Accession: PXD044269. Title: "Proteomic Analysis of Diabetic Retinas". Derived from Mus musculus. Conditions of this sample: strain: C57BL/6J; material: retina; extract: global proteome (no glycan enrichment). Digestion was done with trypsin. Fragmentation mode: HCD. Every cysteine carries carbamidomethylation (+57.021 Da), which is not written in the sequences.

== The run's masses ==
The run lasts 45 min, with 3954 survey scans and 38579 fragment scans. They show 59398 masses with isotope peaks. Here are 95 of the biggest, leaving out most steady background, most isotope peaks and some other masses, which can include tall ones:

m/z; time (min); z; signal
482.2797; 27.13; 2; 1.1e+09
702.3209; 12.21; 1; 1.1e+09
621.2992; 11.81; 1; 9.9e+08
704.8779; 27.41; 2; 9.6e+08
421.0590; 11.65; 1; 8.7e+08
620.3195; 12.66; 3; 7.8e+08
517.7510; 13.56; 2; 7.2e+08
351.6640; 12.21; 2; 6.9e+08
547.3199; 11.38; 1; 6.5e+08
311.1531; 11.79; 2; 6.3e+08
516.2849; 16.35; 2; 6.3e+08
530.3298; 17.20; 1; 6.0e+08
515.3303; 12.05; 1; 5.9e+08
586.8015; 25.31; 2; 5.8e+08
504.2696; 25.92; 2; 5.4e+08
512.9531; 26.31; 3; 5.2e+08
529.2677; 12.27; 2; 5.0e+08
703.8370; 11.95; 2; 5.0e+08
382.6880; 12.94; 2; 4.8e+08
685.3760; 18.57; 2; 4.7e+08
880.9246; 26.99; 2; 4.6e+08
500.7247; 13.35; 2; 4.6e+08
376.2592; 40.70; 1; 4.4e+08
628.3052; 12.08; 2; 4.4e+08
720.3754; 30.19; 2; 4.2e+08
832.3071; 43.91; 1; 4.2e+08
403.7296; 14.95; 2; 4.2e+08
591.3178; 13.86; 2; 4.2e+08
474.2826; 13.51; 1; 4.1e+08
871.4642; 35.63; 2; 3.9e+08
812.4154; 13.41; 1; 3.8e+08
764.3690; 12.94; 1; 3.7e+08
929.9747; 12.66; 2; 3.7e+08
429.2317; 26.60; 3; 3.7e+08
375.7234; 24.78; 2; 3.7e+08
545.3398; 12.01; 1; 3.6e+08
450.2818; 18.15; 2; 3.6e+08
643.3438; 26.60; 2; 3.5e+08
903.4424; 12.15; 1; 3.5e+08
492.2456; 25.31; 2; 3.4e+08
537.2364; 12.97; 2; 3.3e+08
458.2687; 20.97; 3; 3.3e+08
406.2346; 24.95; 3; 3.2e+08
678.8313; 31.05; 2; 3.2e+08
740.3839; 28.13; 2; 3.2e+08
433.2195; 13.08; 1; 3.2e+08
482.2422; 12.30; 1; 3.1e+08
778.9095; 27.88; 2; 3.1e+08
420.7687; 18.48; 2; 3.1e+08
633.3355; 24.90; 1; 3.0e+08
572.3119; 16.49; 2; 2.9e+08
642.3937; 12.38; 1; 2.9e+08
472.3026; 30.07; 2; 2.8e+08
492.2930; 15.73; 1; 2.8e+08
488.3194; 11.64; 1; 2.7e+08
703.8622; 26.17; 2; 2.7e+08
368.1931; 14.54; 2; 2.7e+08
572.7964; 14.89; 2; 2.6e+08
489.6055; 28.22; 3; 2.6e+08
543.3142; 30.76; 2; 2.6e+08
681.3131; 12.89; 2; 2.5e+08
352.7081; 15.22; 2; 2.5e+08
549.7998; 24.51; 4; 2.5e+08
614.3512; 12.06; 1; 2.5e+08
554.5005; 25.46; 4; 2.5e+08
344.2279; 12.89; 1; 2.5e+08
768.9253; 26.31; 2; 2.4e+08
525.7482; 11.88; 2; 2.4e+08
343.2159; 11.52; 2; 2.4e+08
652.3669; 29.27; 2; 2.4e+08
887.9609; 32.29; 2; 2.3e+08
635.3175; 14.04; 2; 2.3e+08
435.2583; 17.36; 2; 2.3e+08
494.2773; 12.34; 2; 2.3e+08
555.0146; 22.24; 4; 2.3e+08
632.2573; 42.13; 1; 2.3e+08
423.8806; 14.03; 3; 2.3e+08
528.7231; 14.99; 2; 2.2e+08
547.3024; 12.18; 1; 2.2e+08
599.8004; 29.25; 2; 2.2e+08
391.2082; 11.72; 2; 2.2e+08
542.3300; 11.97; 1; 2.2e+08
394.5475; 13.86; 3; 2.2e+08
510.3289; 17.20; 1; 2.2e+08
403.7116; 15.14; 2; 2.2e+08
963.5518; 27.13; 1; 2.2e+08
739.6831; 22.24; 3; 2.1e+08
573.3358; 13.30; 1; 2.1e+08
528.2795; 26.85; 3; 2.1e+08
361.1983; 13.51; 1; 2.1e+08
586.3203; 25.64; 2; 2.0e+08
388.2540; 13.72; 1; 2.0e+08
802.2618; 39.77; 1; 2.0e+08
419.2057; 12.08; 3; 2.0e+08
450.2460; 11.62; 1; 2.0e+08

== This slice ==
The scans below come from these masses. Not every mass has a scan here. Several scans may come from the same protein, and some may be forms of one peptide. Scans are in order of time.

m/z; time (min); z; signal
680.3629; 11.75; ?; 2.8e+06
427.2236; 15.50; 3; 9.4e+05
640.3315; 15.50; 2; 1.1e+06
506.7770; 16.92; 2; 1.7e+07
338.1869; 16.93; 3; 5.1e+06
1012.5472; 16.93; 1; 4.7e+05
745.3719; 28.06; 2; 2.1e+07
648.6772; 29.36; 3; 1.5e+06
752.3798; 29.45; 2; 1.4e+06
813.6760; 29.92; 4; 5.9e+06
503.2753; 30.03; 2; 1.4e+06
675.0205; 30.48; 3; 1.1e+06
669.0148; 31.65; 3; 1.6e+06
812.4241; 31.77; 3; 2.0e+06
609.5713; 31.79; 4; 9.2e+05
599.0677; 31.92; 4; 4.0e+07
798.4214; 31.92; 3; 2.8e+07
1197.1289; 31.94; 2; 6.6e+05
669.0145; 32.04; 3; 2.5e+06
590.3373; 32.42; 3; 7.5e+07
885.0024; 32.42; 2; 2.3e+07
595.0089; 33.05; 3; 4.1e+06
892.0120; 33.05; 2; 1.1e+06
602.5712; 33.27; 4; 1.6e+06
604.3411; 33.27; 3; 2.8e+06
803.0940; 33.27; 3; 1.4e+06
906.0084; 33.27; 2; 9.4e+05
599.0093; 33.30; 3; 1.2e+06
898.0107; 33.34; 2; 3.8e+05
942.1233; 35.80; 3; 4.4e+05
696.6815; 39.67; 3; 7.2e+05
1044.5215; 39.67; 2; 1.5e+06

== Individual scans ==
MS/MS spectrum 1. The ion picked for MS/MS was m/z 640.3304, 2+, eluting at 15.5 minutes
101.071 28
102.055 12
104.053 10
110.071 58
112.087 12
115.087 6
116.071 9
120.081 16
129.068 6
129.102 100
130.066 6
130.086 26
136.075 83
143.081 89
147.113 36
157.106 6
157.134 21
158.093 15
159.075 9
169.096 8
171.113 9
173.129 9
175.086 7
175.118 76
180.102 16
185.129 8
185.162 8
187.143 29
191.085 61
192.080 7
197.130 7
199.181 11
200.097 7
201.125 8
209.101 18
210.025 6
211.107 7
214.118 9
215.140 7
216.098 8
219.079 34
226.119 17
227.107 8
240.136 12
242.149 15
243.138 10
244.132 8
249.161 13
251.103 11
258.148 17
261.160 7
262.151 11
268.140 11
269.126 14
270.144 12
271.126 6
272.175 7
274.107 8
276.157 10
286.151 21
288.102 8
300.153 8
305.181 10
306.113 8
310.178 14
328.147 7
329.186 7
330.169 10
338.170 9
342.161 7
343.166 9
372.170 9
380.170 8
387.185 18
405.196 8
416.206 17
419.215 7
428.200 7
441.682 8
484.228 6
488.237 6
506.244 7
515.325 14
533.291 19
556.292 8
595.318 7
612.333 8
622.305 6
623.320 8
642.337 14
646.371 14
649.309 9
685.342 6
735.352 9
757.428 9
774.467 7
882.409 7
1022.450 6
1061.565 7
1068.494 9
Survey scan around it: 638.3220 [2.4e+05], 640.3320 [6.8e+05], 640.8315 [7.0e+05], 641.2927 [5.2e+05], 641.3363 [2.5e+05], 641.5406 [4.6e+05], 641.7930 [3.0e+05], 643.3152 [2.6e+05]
Candidate sequences:
1. SMSSLQIKEEK | 99%
Protein: ATP-dependent RNA helicase DDX19A (Ddx19a, Q61655)
Labelled peaks:
  147.113 y1
  276.157 y2
  405.196 y3
  533.291 y4
  646.371 y5
  1061.565 y9
  219.079 b2
  306.113 b3
  129.102 y1-H2O
  130.086 y1-NH3
  258.148 y2-H2O
  387.185 y3-H2O
  288.102 b3-H2O
  191.085 a2
  101.071 imm. Q
  102.055 imm. E
  104.053 imm. M

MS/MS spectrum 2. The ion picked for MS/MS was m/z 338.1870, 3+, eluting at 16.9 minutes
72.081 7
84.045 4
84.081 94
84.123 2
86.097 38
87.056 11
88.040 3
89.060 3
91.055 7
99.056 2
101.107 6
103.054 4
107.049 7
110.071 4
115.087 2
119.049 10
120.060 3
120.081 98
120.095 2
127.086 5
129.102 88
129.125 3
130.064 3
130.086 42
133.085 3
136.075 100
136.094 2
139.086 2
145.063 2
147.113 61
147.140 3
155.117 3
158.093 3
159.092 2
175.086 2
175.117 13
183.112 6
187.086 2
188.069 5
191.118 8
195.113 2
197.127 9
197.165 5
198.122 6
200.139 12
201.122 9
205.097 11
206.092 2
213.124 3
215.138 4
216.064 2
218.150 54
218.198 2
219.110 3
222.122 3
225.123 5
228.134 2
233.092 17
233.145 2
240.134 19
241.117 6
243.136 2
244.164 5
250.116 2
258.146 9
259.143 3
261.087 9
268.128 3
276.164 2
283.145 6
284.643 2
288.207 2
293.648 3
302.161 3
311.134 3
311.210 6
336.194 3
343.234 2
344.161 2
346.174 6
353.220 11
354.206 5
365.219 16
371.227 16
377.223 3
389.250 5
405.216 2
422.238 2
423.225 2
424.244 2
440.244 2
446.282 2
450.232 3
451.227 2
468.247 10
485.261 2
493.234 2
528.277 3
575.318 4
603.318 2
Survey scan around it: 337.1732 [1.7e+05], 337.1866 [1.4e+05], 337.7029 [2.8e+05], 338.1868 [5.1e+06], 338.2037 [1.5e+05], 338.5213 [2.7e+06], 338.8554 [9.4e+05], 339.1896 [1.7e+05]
Candidate sequences:
1. KELNYFAK | 99%
Protein: Phosphoglycerate kinase 1 (Pgk1, P09411)
Labelled peaks:
  147.113 y1
  218.150 y2
  365.219 y3
  183.112 y3 2+
  528.277 y4
  258.146 b2
  371.227 b3
  243.136 b4 2+
  129.102 y1-H2O
  130.086 y1-NH3
  200.139 y2-H2O
  201.122 y2-NH3
  240.134 b2-H2O
  241.117 b2-NH3
  353.220 b3-H2O
  354.206 b3-NH3
  468.247 b4-NH3
  101.107 a1
  343.234 a3
  191.118 internal-FA-CO
  219.110 internal-FA
  228.134 internal-LN
  84.045 imm. E-H2O
  84.081 imm. K-NH3
  86.097 imm. L/I
  87.056 imm. N
  120.081 imm. F
  136.075 imm. Y

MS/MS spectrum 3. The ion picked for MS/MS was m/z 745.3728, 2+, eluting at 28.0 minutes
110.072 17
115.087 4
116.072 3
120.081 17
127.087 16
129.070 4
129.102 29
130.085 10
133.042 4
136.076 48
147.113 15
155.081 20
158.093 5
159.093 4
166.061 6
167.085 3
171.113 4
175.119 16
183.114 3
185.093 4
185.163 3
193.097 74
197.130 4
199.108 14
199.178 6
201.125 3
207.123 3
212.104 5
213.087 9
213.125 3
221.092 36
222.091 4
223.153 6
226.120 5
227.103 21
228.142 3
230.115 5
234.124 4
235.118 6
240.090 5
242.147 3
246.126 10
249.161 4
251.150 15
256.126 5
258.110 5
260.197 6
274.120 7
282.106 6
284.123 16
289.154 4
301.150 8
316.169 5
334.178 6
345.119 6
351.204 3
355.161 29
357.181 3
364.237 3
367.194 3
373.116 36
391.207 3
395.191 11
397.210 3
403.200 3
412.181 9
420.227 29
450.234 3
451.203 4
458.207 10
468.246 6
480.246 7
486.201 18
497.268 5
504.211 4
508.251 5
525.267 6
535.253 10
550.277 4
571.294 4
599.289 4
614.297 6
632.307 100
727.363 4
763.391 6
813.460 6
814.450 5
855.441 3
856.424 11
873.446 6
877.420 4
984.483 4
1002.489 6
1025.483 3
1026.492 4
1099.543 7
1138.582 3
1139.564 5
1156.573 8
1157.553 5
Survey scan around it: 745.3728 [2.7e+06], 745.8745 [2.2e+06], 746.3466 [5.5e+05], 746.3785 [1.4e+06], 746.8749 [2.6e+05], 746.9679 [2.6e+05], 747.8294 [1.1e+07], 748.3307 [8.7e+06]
Candidate sequences:
1. GYLGPEQLPDCLK | 99%
Protein: Malate dehydrogenase, mitochondrial (Mdh2, P08249)
Labelled peaks:
  147.113 y1
  260.197 y2
  420.227 y3
  535.253 y4
  632.307 y5
  873.446 y7
  1002.489 y8
  1099.543 y9
  550.277 y9 2+
  1156.573 y10
  221.092 b2
  334.178 b3
  129.102 y1-H2O
  130.085 y1-NH3
  403.200 y3-NH3
  614.297 y5-H2O
  855.441 y7-H2O
  856.424 y7-NH3
  984.483 y8-H2O
  316.169 b3-H2O
  193.097 a2
  127.087 internal-GP-CO
  155.081 internal-GP
  171.113 internal-LG
  185.093 internal-PD-CO
  199.108 internal-PE-CO
  213.087 internal-PD
  227.103 internal-PE
  230.115 internal-EQ-CO
  246.126 internal-CL-CO
  258.110 internal-EQ
  274.120 internal-CL
  284.123 internal-GPE
  355.161 internal-PEQ
  373.116 internal-PDC
  397.210 internal-LGPE
  412.181 internal-GPEQ
  468.246 internal-PEQL
  486.201 internal-LPDC
  133.042 imm. C(cam)
  136.076 imm. Y

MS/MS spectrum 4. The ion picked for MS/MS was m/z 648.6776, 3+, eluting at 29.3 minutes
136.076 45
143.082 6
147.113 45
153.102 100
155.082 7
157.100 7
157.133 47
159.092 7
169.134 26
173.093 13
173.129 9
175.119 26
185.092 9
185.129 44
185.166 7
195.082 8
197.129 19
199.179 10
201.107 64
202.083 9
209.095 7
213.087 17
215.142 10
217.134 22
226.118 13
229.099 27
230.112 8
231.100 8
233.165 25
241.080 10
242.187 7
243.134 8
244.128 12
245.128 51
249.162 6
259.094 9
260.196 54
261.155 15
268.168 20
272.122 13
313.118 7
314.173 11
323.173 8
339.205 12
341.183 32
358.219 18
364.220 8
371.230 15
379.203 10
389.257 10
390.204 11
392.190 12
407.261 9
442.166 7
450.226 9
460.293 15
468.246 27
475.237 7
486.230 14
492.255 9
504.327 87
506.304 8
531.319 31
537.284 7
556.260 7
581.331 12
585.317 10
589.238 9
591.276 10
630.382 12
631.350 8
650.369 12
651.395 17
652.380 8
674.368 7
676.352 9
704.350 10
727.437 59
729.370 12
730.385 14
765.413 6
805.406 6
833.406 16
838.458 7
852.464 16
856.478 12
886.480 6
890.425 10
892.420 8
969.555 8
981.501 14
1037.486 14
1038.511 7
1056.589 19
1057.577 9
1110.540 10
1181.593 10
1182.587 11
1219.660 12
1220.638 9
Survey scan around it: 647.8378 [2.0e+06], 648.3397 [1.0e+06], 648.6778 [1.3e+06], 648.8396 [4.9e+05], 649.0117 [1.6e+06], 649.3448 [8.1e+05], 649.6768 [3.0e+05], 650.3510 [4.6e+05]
Candidate sequences:
1. GVPMPDKYSLEPVAAELK | 99%
Protein: Phosphoglycerate kinase 1 (Pgk1, P09411)
Labelled peaks:
  147.113 y1
  260.196 y2
  531.319 y5
  630.382 y6
  727.437 y7
  364.220 y7 2+
  856.478 y8
  969.555 y9
  1056.589 y10
  1219.660 y11
  674.368 y12 2+
  157.100 b2
  242.187 y2-H2O
  371.230 y3-H2O
  838.458 y8-H2O
  268.168 internal-PVA
  272.122 internal-AAE
  314.173 internal-AEL
  339.205 internal-PVAA
  341.183 internal-PDK
  468.246 internal-PVAAE
  581.331 internal-PVAAEL
  591.276 internal-PDKYS
  136.076 imm. Y

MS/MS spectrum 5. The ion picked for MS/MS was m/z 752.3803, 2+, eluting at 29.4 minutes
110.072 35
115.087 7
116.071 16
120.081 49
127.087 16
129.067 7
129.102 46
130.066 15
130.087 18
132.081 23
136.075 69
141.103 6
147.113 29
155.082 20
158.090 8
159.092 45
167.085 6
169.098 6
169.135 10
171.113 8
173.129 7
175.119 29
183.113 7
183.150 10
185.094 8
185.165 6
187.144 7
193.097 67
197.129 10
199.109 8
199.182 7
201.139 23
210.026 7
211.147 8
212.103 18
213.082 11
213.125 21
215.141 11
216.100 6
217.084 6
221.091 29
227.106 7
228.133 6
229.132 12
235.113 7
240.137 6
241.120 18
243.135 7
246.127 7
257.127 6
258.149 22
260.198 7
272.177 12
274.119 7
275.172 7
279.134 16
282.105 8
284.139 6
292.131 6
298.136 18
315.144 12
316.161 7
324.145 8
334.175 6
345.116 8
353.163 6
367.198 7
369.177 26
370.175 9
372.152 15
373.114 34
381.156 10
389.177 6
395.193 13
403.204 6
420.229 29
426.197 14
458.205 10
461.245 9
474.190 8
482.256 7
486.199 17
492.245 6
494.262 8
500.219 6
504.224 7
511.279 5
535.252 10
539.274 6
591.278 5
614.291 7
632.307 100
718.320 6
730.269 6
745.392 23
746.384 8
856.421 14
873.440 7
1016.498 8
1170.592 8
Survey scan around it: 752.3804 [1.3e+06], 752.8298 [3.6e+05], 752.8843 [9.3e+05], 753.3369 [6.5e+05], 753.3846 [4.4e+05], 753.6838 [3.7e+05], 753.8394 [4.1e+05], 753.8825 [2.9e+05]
Compared with scan 3, the neutral mass is about 14.02 Da heavier. The peaks in common include scan 3's b2, b3, y1, y2, y3, y4, y5 and y7. Moved by the same mass: that scan's y8 to 1016.498, y10 to 1170.592.
Candidate sequences:
1. GYLGPE[Methyl]QLPDCLK | 90%
Protein: Malate dehydrogenase, mitochondrial (Mdh2, P08249)
Labelled peaks:
  147.113 y1
  260.198 y2
  420.229 y3
  535.252 y4
  632.307 y5
  745.392 y6
  873.440 y7
  1016.498 y8
  1170.592 y10
  221.091 b2
  334.175 b3
  129.102 y1-H2O
  130.087 y1-NH3
  403.204 y3-NH3
  614.291 y5-H2O
  856.421 y7-NH3
  316.161 b3-H2O
  193.097 a2
  369.177 internal-PE[Methyl]Q
  426.197 internal-GPE[Methyl]Q
  486.199 internal-LPDC
  136.075 imm. Y

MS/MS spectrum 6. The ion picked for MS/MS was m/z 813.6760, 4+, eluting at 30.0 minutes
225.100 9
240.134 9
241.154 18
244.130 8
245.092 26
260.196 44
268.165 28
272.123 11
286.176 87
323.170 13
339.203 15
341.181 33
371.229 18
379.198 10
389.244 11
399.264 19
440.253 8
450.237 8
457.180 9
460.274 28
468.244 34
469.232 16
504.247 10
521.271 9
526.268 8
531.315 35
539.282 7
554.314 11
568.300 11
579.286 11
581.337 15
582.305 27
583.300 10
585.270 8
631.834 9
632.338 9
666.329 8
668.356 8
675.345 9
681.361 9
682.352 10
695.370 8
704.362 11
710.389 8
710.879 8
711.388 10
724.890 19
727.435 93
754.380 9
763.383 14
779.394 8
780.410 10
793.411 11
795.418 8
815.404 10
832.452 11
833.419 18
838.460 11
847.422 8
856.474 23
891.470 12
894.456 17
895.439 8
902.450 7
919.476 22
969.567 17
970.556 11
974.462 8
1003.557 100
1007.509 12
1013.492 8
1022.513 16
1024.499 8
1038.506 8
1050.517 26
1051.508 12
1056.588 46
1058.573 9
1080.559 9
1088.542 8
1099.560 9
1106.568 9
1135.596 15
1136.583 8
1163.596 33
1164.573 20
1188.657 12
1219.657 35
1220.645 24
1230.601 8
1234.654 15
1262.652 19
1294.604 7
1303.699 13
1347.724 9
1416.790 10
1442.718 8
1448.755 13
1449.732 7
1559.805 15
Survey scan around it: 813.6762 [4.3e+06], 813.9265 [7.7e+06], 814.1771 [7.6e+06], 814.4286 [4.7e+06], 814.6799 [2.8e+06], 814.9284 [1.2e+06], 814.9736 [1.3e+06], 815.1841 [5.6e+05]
Compared with scan 4, the neutral mass is about 1307.66 Da heavier. Recurring here: scan 4's y2, y5, y7, y8, y9, y10 and y11.
Candidate sequences:
1. SVVLMSHLGRPDGVPM[Oxidation]PDKYSLEPVAAELK | 99%
Protein: Phosphoglycerate kinase 1 (Pgk1, P09411)
Labelled peaks:
  260.196 y2
  389.244 y3
  460.274 y4
  531.315 y5
  727.435 y7
  856.474 y8
  969.567 y9
  1056.588 y10
  1219.657 y11
  1559.805 y14
  780.410 y14 2+
  902.450 y16 2+
  1022.513 y28 3+
  286.176 b3
  399.264 b4
  754.380 b7
  675.345 b13 2+
  1448.755 b14
  724.890 b14 2+
  371.229 y3-H2O
  838.460 y8-H2O
  268.165 b3-H2O
  272.123 internal-DGV
  339.203 internal-PVAA
  341.181 internal-PDK
  379.198 internal-KYS
  468.244 internal-PVAAE
  504.247 internal-PDKY
  585.270 internal-PM[Oxidation]PDK
  704.362 internal-PDKYSL

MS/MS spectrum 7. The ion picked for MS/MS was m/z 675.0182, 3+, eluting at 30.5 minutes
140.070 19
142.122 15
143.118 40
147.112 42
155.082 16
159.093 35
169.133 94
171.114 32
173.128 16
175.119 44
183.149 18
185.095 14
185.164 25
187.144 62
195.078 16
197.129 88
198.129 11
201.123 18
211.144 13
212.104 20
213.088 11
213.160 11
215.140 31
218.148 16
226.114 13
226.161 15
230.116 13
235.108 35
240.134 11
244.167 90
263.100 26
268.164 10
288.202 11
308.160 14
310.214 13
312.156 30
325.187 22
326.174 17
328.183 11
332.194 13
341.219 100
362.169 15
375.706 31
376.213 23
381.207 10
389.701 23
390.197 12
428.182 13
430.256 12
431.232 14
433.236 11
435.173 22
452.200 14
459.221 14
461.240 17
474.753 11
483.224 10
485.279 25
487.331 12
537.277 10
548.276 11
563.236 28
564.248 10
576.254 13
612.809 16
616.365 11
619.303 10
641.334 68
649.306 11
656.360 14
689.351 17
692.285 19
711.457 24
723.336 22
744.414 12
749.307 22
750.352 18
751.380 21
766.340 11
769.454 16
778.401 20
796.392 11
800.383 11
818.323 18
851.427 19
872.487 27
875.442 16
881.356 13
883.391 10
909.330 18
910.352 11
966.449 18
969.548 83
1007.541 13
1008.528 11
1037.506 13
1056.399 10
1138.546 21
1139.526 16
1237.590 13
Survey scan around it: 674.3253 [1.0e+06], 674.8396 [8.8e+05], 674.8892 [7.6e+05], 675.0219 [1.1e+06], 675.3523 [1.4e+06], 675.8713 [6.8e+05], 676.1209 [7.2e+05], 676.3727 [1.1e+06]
Candidate sequences:
1. ITLPVDFVTADKFDENAK | 99%
Protein: Phosphoglycerate kinase 1 (Pgk1, P09411)
Labelled peaks:
  147.112 y1
  218.148 y2
  332.194 y3
  461.240 y4
  576.254 y5
  723.336 y6
  362.169 y6 2+
  851.427 y7
  966.449 y8
  1037.506 y9
  1138.546 y10
  1237.590 y11
  619.303 y11 2+
  750.352 y13 2+
  215.140 b2
  201.123 y2-NH3
  197.129 b2-H2O
  310.214 b3-H2O
  187.144 a2
  312.156 internal-PVD
  459.221 internal-PVDF

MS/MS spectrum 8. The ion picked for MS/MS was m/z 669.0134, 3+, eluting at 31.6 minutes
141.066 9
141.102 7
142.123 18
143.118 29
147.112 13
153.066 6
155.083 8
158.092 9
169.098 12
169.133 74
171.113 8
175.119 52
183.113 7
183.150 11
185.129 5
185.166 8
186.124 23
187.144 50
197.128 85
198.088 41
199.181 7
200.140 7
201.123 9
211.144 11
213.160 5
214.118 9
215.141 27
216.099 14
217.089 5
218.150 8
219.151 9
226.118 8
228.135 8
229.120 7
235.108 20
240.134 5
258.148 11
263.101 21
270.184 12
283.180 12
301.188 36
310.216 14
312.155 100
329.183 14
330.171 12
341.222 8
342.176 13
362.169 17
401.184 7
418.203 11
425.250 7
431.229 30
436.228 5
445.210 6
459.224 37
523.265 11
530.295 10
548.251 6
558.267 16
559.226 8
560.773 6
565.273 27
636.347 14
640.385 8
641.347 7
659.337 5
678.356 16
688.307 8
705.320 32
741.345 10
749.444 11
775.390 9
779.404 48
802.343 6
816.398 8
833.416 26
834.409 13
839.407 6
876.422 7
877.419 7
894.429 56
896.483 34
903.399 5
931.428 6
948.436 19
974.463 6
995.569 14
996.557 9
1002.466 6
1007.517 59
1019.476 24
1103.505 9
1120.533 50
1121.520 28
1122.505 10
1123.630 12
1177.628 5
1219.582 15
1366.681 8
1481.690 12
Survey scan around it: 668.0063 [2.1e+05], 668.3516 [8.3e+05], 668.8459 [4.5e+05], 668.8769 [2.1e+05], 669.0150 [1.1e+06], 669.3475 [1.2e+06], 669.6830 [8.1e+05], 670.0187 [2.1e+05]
Relative to scan 7, the neutral mass is about 18.01 Da lighter. The peaks in common include that scan's b2, y1 and y2. Shifted by that mass: scan 7's y6 to 705.320, y7 to 833.416, y8 to 948.436, y9 to 1019.476, y10 to 1120.533.
Candidate sequences:
1. ITLPVDFVTADKFD[Dehydrated]ENAK | 60%
2. ITLPVDFVTADKFDE[Dehydrated]NAK | 30%
Protein: Phosphoglycerate kinase 1 (Pgk1, P09411)
Labelled peaks, assuming the first:
  147.112 y1
  218.150 y2
  705.320 y6
  833.416 y7
  948.436 y8
  1019.476 y9
  1120.533 y10
  560.773 y10 2+
  1219.582 y11
  1366.681 y12
  1481.690 y13
  741.345 y13 2+
  839.407 y15 2+
  215.141 b2
  894.429 b16 2+
  200.140 y2-H2O
  201.123 y2-NH3
  688.307 y6-NH3
  816.398 y7-NH3
  931.428 y8-NH3
  1002.466 y9-NH3
  1103.505 y10-NH3
  197.128 b2-H2O
  310.216 b3-H2O
  187.144 a2
  312.155 internal-PVD
  362.169 internal-VDF
  459.224 internal-PVDF
  659.337 internal-PVDFVT

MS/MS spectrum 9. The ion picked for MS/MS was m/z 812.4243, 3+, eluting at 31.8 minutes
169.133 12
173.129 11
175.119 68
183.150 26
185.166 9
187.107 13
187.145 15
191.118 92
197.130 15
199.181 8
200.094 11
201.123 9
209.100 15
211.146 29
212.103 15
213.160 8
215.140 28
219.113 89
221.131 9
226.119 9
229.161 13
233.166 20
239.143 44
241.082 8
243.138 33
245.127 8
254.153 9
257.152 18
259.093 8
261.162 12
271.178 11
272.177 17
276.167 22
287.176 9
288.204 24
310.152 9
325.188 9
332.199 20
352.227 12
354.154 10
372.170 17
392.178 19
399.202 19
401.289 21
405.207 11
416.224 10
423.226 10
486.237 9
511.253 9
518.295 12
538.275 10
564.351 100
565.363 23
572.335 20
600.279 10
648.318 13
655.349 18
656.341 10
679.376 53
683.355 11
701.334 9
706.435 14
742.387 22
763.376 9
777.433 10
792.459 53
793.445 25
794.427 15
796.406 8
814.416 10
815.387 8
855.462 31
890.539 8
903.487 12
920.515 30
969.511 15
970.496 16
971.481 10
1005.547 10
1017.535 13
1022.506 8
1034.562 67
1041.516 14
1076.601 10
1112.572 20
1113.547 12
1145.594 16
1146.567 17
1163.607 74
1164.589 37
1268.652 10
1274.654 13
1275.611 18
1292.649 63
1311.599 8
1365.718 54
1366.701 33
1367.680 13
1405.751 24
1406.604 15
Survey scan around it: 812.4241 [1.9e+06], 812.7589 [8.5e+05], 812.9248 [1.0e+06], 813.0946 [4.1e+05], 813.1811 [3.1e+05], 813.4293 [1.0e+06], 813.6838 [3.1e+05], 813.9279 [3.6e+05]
Candidate sequences:
1. [Acetyl]-LTLYDIAHTPGVAADLSHIETR | 85%
Protein: Malate dehydrogenase, mitochondrial (Mdh2, P08249)
Labelled peaks:
  175.119 y1
  276.167 y2
  405.207 y3
  518.295 y4
  655.349 y5
  742.387 y6
  855.462 y7
  970.496 y8
  1041.516 y9
  1112.572 y10
  1268.652 y12
  1365.718 y13
  683.355 y13 2+
  257.152 b2
  648.318 b5
  969.511 b8
  239.143 b2-H2O
  352.227 b3-H2O

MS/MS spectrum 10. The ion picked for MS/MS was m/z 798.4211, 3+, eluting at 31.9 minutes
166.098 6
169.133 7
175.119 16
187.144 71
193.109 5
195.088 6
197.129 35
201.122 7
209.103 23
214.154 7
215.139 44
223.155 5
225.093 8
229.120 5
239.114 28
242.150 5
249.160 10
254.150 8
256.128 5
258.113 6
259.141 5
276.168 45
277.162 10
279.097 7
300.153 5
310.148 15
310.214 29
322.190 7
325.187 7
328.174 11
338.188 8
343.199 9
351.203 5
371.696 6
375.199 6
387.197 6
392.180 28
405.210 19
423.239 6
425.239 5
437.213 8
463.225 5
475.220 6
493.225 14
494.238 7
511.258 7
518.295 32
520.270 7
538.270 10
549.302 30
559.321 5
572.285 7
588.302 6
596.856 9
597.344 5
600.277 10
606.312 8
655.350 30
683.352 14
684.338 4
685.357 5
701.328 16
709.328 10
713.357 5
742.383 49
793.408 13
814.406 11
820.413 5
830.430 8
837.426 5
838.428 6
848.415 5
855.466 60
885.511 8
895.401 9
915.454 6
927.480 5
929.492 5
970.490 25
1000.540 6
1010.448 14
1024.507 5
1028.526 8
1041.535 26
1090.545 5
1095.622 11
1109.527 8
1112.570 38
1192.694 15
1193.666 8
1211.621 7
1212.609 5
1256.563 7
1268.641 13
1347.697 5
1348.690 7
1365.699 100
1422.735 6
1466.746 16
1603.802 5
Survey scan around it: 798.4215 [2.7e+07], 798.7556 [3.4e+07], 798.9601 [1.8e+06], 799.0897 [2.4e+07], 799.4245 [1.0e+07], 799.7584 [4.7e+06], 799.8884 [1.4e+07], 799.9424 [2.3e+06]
Against scan 9, the neutral mass is about 42.01 Da lighter. Recurring here: scan 9's y6, y7, y8, y9, y10, y12, y13 and y13 2+. Shifted by that mass: that scan's b2 to 215.139, b5 to 606.312.
Candidate sequences:
1. LTLYDIAHTPGVAADLSHIETR | 99%
Protein: Malate dehydrogenase, mitochondrial (Mdh2, P08249)
Labelled peaks:
  175.119 y1
  276.168 y2
  405.210 y3
  518.295 y4
  655.350 y5
  328.174 y5 2+
  742.383 y6
  371.696 y6 2+
  855.466 y7
  970.490 y8
  1041.535 y9
  1112.570 y10
  1211.621 y11
  1268.641 y12
  1365.699 y13
  683.352 y13 2+
  1466.746 y14
  1603.802 y15
  215.139 b2
  606.312 b5
  927.480 b8
  1028.526 b9
  259.141 y2-NH3
  387.197 y3-H2O
  838.428 y7-NH3
  1024.507 y9-NH3
  1347.697 y13-H2O
  1348.690 y13-NH3
  793.408 y15-H2O 2+
  197.129 b2-H2O
  310.214 b3-H2O
  588.302 b5-H2O
  929.492 b18-H2O 2+
  187.144 a2
  1000.540 a9
  201.122 internal-LS
  209.103 internal-AH
  239.114 internal-HT
  242.150 internal-VAA
  254.150 internal-PGV
  256.128 internal-TPG
  279.097 internal-YD
  300.153 internal-DIA
  310.148 internal-AHT
  325.187 internal-PGVA
  392.180 internal-LYD
  437.213 internal-DIAH
  493.225 internal-TLYD

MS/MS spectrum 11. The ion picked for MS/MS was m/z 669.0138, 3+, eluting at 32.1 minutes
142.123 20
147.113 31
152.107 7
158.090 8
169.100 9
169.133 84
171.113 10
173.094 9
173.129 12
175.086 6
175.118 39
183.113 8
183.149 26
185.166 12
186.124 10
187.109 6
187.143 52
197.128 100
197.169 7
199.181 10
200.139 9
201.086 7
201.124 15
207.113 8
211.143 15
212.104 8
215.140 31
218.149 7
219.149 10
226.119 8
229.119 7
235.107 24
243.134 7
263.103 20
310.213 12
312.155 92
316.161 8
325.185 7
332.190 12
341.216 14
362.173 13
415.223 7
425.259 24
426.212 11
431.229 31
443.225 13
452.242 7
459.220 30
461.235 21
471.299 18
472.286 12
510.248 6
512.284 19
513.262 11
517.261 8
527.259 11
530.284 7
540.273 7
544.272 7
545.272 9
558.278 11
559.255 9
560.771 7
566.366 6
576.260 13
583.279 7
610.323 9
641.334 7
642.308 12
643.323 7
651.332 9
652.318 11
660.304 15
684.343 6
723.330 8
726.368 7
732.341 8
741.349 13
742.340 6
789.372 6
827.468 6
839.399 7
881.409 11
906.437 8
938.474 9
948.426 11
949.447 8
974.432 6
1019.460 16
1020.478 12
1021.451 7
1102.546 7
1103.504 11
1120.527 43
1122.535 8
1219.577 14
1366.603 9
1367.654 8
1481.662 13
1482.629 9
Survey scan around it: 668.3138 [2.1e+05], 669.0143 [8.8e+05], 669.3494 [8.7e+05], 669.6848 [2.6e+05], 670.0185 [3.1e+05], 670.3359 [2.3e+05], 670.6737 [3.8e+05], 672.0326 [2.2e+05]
Relative to scan 7, this peptide measures about 18.01 Da lighter. The peaks in common include that scan's b2, y1, y2, y3, y4, y5, y6 and y6 2+. Moved by the same mass, divided by the ion's charge: scan 7's y8 to 948.426, y10 to 1120.527, y11 to 1219.577, y13 2+ to 741.349.
Candidate sequences:
1. ITLPVDFVTAD[Dehydrated]KFDENAK | 90%
Protein: Phosphoglycerate kinase 1 (Pgk1, P09411)
Labelled peaks:
  147.113 y1
  218.149 y2
  332.190 y3
  461.235 y4
  576.260 y5
  723.330 y6
  362.173 y6 2+
  426.212 y7 2+
  948.426 y8
  1019.460 y9
  510.248 y9 2+
  1120.527 y10
  560.771 y10 2+
  1219.577 y11
  1481.662 y13
  741.349 y13 2+
  839.399 y15 2+
  215.140 b2
  200.139 y2-H2O
  201.124 y2-NH3
  158.090 y3-NH3 2+
  443.225 y4-H2O
  1103.504 y10-NH3
  732.341 y13-H2O 2+
  197.128 b2-H2O
  310.213 b3-H2O
  187.143 a2
  312.155 internal-PVD
  459.220 internal-PVDF

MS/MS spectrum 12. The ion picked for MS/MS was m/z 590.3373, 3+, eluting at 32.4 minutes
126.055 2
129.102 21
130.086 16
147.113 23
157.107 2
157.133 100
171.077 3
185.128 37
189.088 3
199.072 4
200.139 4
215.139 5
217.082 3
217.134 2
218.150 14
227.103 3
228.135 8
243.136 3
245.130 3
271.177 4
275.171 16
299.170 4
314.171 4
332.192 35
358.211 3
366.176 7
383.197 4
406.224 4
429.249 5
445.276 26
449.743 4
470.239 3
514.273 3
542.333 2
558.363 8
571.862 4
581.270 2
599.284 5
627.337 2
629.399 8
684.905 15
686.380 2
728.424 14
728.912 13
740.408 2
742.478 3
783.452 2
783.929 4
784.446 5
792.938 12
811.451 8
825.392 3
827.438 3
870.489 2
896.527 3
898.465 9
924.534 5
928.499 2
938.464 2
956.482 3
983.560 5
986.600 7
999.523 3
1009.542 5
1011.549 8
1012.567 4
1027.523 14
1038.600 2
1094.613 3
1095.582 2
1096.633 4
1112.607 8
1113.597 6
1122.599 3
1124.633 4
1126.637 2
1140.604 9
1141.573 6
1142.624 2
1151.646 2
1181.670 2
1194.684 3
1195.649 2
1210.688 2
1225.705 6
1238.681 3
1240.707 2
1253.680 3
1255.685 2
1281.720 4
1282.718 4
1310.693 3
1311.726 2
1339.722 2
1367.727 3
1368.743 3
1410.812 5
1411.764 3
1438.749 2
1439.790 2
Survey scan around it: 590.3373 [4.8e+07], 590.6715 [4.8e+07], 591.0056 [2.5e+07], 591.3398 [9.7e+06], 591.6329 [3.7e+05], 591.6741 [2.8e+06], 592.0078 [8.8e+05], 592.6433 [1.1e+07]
Candidate sequences:
1. ALESPERPFLAILGGAK | 99%
Protein: Phosphoglycerate kinase 1 (Pgk1, P09411)
Labelled peaks:
  147.113 y1
  218.150 y2
  275.171 y3
  332.192 y4
  445.276 y5
  558.363 y6
  629.399 y7
  742.478 y8
  986.600 y10
  571.862 y11 2+
  684.905 y13 2+
  728.424 y14 2+
  792.938 y15 2+
  185.128 b2
  314.171 b3
  1027.523 b9
  1140.604 b10
  129.102 y1-H2O
  130.086 y1-NH3
  200.139 y2-H2O
  783.929 y15-H2O 2+
  383.197 b4-H2O
  1122.599 b10-H2O
  157.133 a2
  999.523 a9
  1112.607 a10
  189.088 internal-ES-CO
  199.072 internal-ES-H2O
  215.139 internal-LE-CO
  217.082 internal-ES
  217.134 internal-PF-CO
  227.103 internal-PE
  228.135 internal-LGG
  243.136 internal-LE
  245.130 internal-PF
  299.170 internal-LGGA
  358.211 internal-PFL
  429.249 internal-PFLA
  470.239 internal-SPER
  542.333 internal-PFLAI
  740.408 internal-PERPFL

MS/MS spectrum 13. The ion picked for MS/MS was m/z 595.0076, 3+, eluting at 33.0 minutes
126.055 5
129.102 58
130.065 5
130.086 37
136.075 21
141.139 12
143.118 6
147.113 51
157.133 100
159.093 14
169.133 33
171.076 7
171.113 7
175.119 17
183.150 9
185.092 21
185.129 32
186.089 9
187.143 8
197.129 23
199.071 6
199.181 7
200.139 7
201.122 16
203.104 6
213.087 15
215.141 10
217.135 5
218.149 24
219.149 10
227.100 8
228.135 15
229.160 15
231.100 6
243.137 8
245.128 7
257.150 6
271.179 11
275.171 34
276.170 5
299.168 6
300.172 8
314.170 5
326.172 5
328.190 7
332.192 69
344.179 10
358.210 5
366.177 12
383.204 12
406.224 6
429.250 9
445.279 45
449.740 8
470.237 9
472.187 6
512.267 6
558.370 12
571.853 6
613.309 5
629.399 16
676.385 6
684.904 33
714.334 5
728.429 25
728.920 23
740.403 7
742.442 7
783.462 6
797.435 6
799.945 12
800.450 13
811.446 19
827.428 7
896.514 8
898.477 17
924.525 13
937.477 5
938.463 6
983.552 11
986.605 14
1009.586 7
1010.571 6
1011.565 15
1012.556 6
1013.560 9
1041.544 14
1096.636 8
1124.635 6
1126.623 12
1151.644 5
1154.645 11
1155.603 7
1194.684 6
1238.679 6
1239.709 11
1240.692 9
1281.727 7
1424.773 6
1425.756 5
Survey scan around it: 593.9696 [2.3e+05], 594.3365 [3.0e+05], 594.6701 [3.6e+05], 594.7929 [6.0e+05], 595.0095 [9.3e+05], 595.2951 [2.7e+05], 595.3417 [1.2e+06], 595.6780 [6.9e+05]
Relative to scan 12, this peptide measures about 14.01 Da heavier. Shared peaks include that scan's y4, y5, y6, y7, y10, y11 2+, y13 2+ and y14 2+. Moved by the same mass, divided by the ion's charge: scan 12's b3 to 328.190, b9 to 1041.544, y15 2+ to 799.945.
Candidate sequences:
1. ALE[Methyl]SPERPFLAILGGAK | 90%
Protein: Phosphoglycerate kinase 1 (Pgk1, P09411)
Labelled peaks:
  147.113 y1
  218.149 y2
  275.171 y3
  332.192 y4
  445.279 y5
  558.370 y6
  629.399 y7
  986.605 y10
  571.853 y11 2+
  684.904 y13 2+
  728.429 y14 2+
  799.945 y15 2+
  185.129 b2
  328.190 b3
  512.267 b5
  1041.544 b9
  129.102 y1-H2O
  130.086 y1-NH3
  200.139 y2-H2O
  201.122 y2-NH3
  676.385 y13-NH3 2+
  157.133 a2
  143.118 internal-LG-CO
  171.113 internal-LG
  185.092 internal-SP
  186.089 internal-GGA
  203.104 internal-E[Methyl]S-CO
  213.087 internal-E[Methyl]S-H2O
  217.135 internal-PF-CO
  228.135 internal-LGG
  231.100 internal-E[Methyl]S
  245.128 internal-PF
  257.150 internal-LE[Methyl]
  358.210 internal-PFL
  383.204 internal-PER
  429.250 internal-PFLA
  470.237 internal-SPER
  800.450 y15 2+ 13C

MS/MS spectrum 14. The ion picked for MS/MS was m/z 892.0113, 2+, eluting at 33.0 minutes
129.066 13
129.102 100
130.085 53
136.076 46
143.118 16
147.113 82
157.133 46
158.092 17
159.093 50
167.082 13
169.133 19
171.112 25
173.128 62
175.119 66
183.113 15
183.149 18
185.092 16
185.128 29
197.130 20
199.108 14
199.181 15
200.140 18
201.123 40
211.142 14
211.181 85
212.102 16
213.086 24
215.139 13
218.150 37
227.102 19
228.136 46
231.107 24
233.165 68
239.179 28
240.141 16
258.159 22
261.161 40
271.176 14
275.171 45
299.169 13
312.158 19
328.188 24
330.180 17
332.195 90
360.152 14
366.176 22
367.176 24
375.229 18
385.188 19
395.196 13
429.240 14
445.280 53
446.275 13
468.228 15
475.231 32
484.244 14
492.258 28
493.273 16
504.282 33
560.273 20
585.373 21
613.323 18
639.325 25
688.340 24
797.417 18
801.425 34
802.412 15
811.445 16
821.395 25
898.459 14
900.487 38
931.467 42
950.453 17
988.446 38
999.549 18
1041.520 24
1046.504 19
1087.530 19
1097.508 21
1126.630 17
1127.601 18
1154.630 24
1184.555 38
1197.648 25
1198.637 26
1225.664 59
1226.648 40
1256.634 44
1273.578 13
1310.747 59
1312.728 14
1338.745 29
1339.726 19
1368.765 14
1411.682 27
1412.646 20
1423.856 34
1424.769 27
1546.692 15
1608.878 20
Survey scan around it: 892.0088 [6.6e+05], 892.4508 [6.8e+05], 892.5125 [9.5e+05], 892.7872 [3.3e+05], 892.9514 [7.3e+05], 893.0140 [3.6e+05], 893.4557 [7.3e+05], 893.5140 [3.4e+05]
Same neutral mass as scan 13, at another charge and at about the same time. Shared peaks include scan 13's b2, b3, y1, y2, y3, y4 and y5.
Candidate sequences:
1. ALE[Methyl]SPERPFLAILGGAK | 85%
Protein: Phosphoglycerate kinase 1 (Pgk1, P09411)
Labelled peaks:
  147.113 y1
  218.150 y2
  275.171 y3
  332.195 y4
  445.280 y5
  185.128 b2
  328.188 b3
  797.417 b7
  1041.520 b9
  1154.630 b10
  1225.664 b11
  613.323 b11 2+
  1338.745 b12
  129.102 y1-H2O
  130.085 y1-NH3
  200.140 y2-H2O
  201.123 y2-NH3
  157.133 a2
  1126.630 a10
  1310.747 a12
  228.136 internal-LGG

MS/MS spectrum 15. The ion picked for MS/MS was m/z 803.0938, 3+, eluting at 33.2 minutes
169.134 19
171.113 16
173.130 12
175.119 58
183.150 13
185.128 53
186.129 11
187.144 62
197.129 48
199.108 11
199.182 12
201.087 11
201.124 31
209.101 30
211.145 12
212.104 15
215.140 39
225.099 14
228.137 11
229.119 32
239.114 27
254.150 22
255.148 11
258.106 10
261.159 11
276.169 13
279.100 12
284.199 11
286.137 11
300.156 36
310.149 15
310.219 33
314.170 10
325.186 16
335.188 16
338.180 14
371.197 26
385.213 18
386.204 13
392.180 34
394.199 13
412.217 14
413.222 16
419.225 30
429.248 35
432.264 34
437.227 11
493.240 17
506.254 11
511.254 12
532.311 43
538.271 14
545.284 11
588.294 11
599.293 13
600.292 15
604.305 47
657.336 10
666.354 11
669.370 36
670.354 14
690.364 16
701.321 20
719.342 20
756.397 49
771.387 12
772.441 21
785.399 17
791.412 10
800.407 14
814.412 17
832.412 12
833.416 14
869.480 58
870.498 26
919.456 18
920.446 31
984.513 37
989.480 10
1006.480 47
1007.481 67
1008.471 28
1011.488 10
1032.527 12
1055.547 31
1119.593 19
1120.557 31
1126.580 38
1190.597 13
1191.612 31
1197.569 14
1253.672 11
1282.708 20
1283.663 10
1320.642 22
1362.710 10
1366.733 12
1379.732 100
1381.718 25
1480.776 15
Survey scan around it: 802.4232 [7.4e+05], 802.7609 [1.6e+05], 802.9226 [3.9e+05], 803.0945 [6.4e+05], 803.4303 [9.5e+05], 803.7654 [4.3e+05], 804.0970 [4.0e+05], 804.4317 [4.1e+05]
Compared with scan 10, the neutral mass is about 14.02 Da heavier. Recurring here: scan 10's b2, y1 and y2. Shifted by that mass, divided by the ion's charge: scan 10's y3 to 419.225, y4 to 532.311, y5 to 669.370, y5 2+ to 335.188, y6 to 756.397.
Candidate sequences:
1. LTLYDIAHTPGVAADLSHIE[Methyl]TR | 90%
Protein: Malate dehydrogenase, mitochondrial (Mdh2, P08249)
Labelled peaks:
  175.119 y1
  276.169 y2
  419.225 y3
  532.311 y4
  669.370 y5
  335.188 y5 2+
  756.397 y6
  869.480 y7
  984.513 y8
  1055.547 y9
  1126.580 y10
  1379.732 y13
  690.364 y13 2+
  1480.776 y14
  215.140 b2
  1362.710 y13-NH3
  800.407 y15-H2O 2+
  197.129 b2-H2O
  588.294 b5-H2O
  187.144 a2
  254.150 internal-PGV
  300.156 internal-DIA
  310.149 internal-AHT
  325.186 internal-PGVA
  338.180 internal-LSH
  392.180 internal-LYD
  511.254 internal-PGVAAD

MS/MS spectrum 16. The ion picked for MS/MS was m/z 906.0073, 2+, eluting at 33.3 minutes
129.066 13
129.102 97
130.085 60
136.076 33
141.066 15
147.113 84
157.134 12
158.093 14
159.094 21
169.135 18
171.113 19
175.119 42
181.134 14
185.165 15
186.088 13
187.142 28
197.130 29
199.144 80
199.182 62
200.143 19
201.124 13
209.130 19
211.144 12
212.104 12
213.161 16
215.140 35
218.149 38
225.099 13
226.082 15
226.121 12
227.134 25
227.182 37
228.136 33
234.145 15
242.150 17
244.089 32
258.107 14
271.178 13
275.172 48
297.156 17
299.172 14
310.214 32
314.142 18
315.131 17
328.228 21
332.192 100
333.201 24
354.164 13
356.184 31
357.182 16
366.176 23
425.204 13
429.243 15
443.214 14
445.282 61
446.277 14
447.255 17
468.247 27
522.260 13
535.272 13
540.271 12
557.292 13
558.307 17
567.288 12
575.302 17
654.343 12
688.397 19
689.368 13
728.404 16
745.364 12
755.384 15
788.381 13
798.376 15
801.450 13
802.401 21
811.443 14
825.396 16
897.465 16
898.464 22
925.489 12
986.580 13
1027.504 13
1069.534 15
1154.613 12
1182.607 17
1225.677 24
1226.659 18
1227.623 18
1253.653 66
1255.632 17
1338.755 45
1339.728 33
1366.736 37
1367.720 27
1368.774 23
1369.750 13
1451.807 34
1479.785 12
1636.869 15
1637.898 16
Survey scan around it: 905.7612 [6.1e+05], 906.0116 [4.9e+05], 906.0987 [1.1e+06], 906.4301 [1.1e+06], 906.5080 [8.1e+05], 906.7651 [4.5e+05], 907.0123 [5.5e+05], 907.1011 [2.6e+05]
Relative to scan 12, this peptide measures about 42.01 Da heavier. The peaks in common include that scan's y1, y2, y3, y4 and y5. Shifted by that mass: scan 12's b3 to 356.184, b9 to 1069.534, b10 to 1182.607.
Candidate sequences:
1. [Acetyl]-ALESPERPFLAILGGAK | 85%
Protein: Phosphoglycerate kinase 1 (Pgk1, P09411)
Labelled peaks:
  147.113 y1
  218.149 y2
  275.172 y3
  332.192 y4
  445.282 y5
  1368.774 y13
  356.184 b3
  443.214 b4
  540.271 b5
  825.396 b7
  1069.534 b9
  535.272 b9 2+
  1182.607 b10
  1253.653 b11
  1366.736 b12
  129.102 y1-H2O
  130.085 y1-NH3
  201.124 y2-NH3
  209.130 b2-H2O
  425.204 b4-H2O
  522.260 b5-H2O
  199.144 a2
  186.088 internal-GGA
  228.136 internal-LGG
  299.172 internal-LGGA

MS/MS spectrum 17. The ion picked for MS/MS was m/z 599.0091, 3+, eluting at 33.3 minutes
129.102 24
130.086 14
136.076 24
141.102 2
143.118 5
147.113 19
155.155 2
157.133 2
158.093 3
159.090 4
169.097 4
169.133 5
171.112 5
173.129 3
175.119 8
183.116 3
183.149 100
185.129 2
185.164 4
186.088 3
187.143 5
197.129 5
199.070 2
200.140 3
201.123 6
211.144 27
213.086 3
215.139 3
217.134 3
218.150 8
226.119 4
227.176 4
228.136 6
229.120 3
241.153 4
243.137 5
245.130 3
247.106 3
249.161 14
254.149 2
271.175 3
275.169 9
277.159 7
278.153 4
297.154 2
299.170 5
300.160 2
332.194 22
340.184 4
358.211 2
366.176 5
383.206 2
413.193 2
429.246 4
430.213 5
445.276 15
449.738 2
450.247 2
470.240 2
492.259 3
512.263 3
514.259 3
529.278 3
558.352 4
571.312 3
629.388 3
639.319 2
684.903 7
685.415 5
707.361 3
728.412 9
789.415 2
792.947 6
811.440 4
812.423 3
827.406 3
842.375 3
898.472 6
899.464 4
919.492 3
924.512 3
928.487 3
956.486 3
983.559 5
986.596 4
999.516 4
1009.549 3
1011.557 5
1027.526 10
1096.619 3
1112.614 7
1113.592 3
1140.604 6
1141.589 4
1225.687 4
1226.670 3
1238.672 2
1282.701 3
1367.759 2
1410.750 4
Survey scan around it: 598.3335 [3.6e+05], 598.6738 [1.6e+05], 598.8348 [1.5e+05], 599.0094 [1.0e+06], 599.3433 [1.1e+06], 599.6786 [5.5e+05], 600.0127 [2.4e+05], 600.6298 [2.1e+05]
Compared with scan 12, this peptide measures about 26.02 Da heavier. Recurring here: that scan's y4, y5, y6, y7, y10, y13 2+, y14 2+ and y15 2+. Shifted by that mass: scan 12's b2 to 211.144, b3 to 340.184.
Candidate sequences:
1. [Delta:H(2)C(2)]-ALESPERPFLAILGGAK | 90%
Protein: Phosphoglycerate kinase 1 (Pgk1, P09411)
Labelled peaks:
  147.113 y1
  218.150 y2
  275.169 y3
  332.194 y4
  445.276 y5
  558.352 y6
  629.388 y7
  986.596 y10
  684.903 y13 2+
  728.412 y14 2+
  792.947 y15 2+
  211.144 b2
  340.184 b3
  129.102 y1-H2O
  130.086 y1-NH3
  200.140 y2-H2O
  201.123 y2-NH3
  271.175 y6-NH3 2+
  183.149 a2
  143.118 internal-LG-CO
  157.133 internal-LA-CO
  171.112 internal-LG
  185.129 internal-LA
  186.088 internal-GGA
  217.134 internal-PF-CO
  227.176 internal-IL
  245.130 internal-PF
  299.170 internal-LGGA
  358.211 internal-PFL
  429.246 internal-PFLA

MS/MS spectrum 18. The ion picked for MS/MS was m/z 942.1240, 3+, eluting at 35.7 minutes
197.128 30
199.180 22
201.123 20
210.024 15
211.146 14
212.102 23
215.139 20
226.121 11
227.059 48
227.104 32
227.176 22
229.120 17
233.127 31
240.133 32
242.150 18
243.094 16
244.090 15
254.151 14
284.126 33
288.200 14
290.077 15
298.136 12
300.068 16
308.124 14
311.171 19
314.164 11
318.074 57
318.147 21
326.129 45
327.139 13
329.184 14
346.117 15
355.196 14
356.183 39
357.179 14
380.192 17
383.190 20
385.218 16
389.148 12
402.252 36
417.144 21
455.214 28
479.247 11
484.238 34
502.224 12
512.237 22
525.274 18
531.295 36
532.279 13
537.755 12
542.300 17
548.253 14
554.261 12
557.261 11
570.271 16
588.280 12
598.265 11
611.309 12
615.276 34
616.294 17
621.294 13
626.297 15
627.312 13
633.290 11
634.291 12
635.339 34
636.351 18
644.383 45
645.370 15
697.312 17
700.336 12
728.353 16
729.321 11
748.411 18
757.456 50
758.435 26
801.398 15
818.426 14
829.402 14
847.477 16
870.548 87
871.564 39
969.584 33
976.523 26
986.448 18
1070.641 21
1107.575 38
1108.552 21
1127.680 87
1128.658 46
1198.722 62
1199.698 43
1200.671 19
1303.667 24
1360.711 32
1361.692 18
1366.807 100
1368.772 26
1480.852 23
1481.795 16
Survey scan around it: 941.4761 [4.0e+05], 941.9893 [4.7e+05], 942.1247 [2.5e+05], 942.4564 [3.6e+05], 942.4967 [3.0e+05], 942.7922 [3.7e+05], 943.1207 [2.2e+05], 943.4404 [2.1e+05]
Candidate sequences:
1. [Acetyl]-DCVGPEVENACANPAAGTVILLENLR | 85%
Protein: Phosphoglycerate kinase 1 (Pgk1, P09411)
Labelled peaks:
  288.200 y2
  402.252 y3
  531.295 y4
  644.383 y5
  757.456 y6
  870.548 y7
  1070.641 y9
  1127.680 y10
  1198.722 y11
  1366.807 y13
  1480.852 y14
  318.074 b2
  417.144 b3
  385.218 y3-NH3
  300.068 b2-H2O
  290.077 a2
  389.148 a3
  240.133 internal-PAA
  254.151 internal-VGP
  284.126 internal-GPE
  329.184 internal-AGTV
  346.117 internal-NAC
  357.179 internal-LEN
  383.190 internal-VGPE
  455.214 internal-PEVE

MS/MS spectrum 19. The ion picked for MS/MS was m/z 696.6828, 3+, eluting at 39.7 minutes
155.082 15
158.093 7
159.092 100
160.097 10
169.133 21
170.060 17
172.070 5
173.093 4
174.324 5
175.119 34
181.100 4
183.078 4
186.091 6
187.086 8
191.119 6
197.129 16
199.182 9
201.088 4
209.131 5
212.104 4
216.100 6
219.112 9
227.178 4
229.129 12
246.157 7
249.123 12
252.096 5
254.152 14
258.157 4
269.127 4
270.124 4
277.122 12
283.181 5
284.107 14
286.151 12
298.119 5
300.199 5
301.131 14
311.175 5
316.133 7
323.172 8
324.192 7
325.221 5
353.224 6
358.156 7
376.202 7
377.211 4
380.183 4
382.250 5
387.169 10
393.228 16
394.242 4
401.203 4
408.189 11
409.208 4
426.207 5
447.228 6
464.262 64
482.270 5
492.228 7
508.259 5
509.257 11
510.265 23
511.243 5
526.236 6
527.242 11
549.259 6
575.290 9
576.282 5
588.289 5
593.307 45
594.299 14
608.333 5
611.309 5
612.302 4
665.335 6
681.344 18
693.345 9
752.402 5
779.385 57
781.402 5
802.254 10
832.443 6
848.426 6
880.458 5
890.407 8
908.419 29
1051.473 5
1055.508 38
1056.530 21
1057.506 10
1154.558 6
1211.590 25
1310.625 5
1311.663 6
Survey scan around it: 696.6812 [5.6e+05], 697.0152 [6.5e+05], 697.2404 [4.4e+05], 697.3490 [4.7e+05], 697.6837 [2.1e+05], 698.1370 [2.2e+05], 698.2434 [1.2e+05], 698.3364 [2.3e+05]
Candidate sequences:
1. [Gln->pyro-Glu]-QIVWNGPVGVFEWEAFAR | 99%
Protein: Phosphoglycerate kinase 1 (Pgk1, P09411)
Labelled peaks:
  175.119 y1
  246.157 y2
  393.228 y3
  464.262 y4
  593.307 y5
  779.385 y6
  908.419 y7
  1055.508 y8
  1154.558 y9
  1211.590 y10
  324.192 b3
  510.265 b4
  681.344 b6
  158.093 y1-NH3
  229.129 y2-NH3
  376.202 y3-NH3
  447.228 y4-NH3
  575.290 y5-H2O
  576.282 y5-NH3
  890.407 y7-H2O
  197.129 a2
  155.082 internal-GP
  172.070 internal-NG
  173.093 internal-EA-CO
  183.078 internal-EA-H2O
  191.119 internal-AF-CO
  201.088 internal-EA
  219.112 internal-AF
  254.152 internal-GPV
  269.127 internal-NGP
  301.131 internal-WN
  311.175 internal-GPVG
  387.169 internal-WEA
  159.092 imm. W

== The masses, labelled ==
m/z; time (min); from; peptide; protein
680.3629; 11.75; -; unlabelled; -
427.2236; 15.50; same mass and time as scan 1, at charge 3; SMSSLQIKEEK; Ddx19a
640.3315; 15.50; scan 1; SMSSLQIKEEK; Ddx19a
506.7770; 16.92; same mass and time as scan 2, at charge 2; KELNYFAK; Pgk1
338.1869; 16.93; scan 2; KELNYFAK; Pgk1
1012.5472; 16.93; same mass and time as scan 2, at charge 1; KELNYFAK; Pgk1
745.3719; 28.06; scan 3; GYLGPEQLPDCLK; Mdh2
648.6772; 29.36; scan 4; GVPMPDKYSLEPVAAELK; Pgk1
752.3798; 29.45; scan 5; GYLGPE[Methyl]QLPDCLK; Mdh2
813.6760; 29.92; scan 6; SVVLMSHLGRPDGVPM[Oxidation]PDKYSLEPVAAELK; Pgk1
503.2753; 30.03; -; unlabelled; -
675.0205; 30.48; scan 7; ITLPVDFVTADKFDENAK; Pgk1
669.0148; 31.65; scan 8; ITLPVDFVTADKFD[Dehydrated]ENAK (site uncertain); Pgk1
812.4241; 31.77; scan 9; [Acetyl]-LTLYDIAHTPGVAADLSHIETR; Mdh2
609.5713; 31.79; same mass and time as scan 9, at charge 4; [Acetyl]-LTLYDIAHTPGVAADLSHIETR; Mdh2
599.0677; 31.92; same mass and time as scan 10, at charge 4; LTLYDIAHTPGVAADLSHIETR; Mdh2
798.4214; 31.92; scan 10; LTLYDIAHTPGVAADLSHIETR; Mdh2
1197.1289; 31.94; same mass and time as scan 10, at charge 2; LTLYDIAHTPGVAADLSHIETR; Mdh2
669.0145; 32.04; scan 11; ITLPVDFVTAD[Dehydrated]KFDENAK; Pgk1
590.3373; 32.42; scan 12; ALESPERPFLAILGGAK; Pgk1
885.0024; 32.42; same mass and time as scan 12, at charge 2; ALESPERPFLAILGGAK; Pgk1
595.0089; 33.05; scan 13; ALE[Methyl]SPERPFLAILGGAK; Pgk1
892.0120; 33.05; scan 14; ALE[Methyl]SPERPFLAILGGAK; Pgk1
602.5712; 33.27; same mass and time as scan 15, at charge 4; LTLYDIAHTPGVAADLSHIE[Methyl]TR; Mdh2
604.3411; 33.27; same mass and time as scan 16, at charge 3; [Acetyl]-ALESPERPFLAILGGAK; Pgk1
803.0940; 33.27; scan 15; LTLYDIAHTPGVAADLSHIE[Methyl]TR; Mdh2
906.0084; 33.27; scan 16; [Acetyl]-ALESPERPFLAILGGAK; Pgk1
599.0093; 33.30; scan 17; [Delta:H(2)C(2)]-ALESPERPFLAILGGAK; Pgk1
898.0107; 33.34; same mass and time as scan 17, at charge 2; [Delta:H(2)C(2)]-ALESPERPFLAILGGAK; Pgk1
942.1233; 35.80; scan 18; [Acetyl]-DCVGPEVENACANPAAGTVILLENLR; Pgk1
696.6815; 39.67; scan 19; [Gln->pyro-Glu]-QIVWNGPVGVFEWEAFAR; Pgk1
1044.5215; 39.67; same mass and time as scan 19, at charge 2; [Gln->pyro-Glu]-QIVWNGPVGVFEWEAFAR; Pgk1

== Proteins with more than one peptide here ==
- Scans 2, 4, 6, 7, 8, 11, 12, 13, 14, 16, 17, 18 and 19: 7 peptides of Phosphoglycerate kinase 1 (Pgk1, P09411). These scans cover residues 57-86, 98-123, 192-216, 280-297 and 333-350 of its 417 residues.
- Scans 3, 5, 9, 10 and 15: 2 peptides of Malate dehydrogenase, mitochondrial (Mdh2, P08249). These scans cover residues 53-74 and 79-91 of its 338 residues.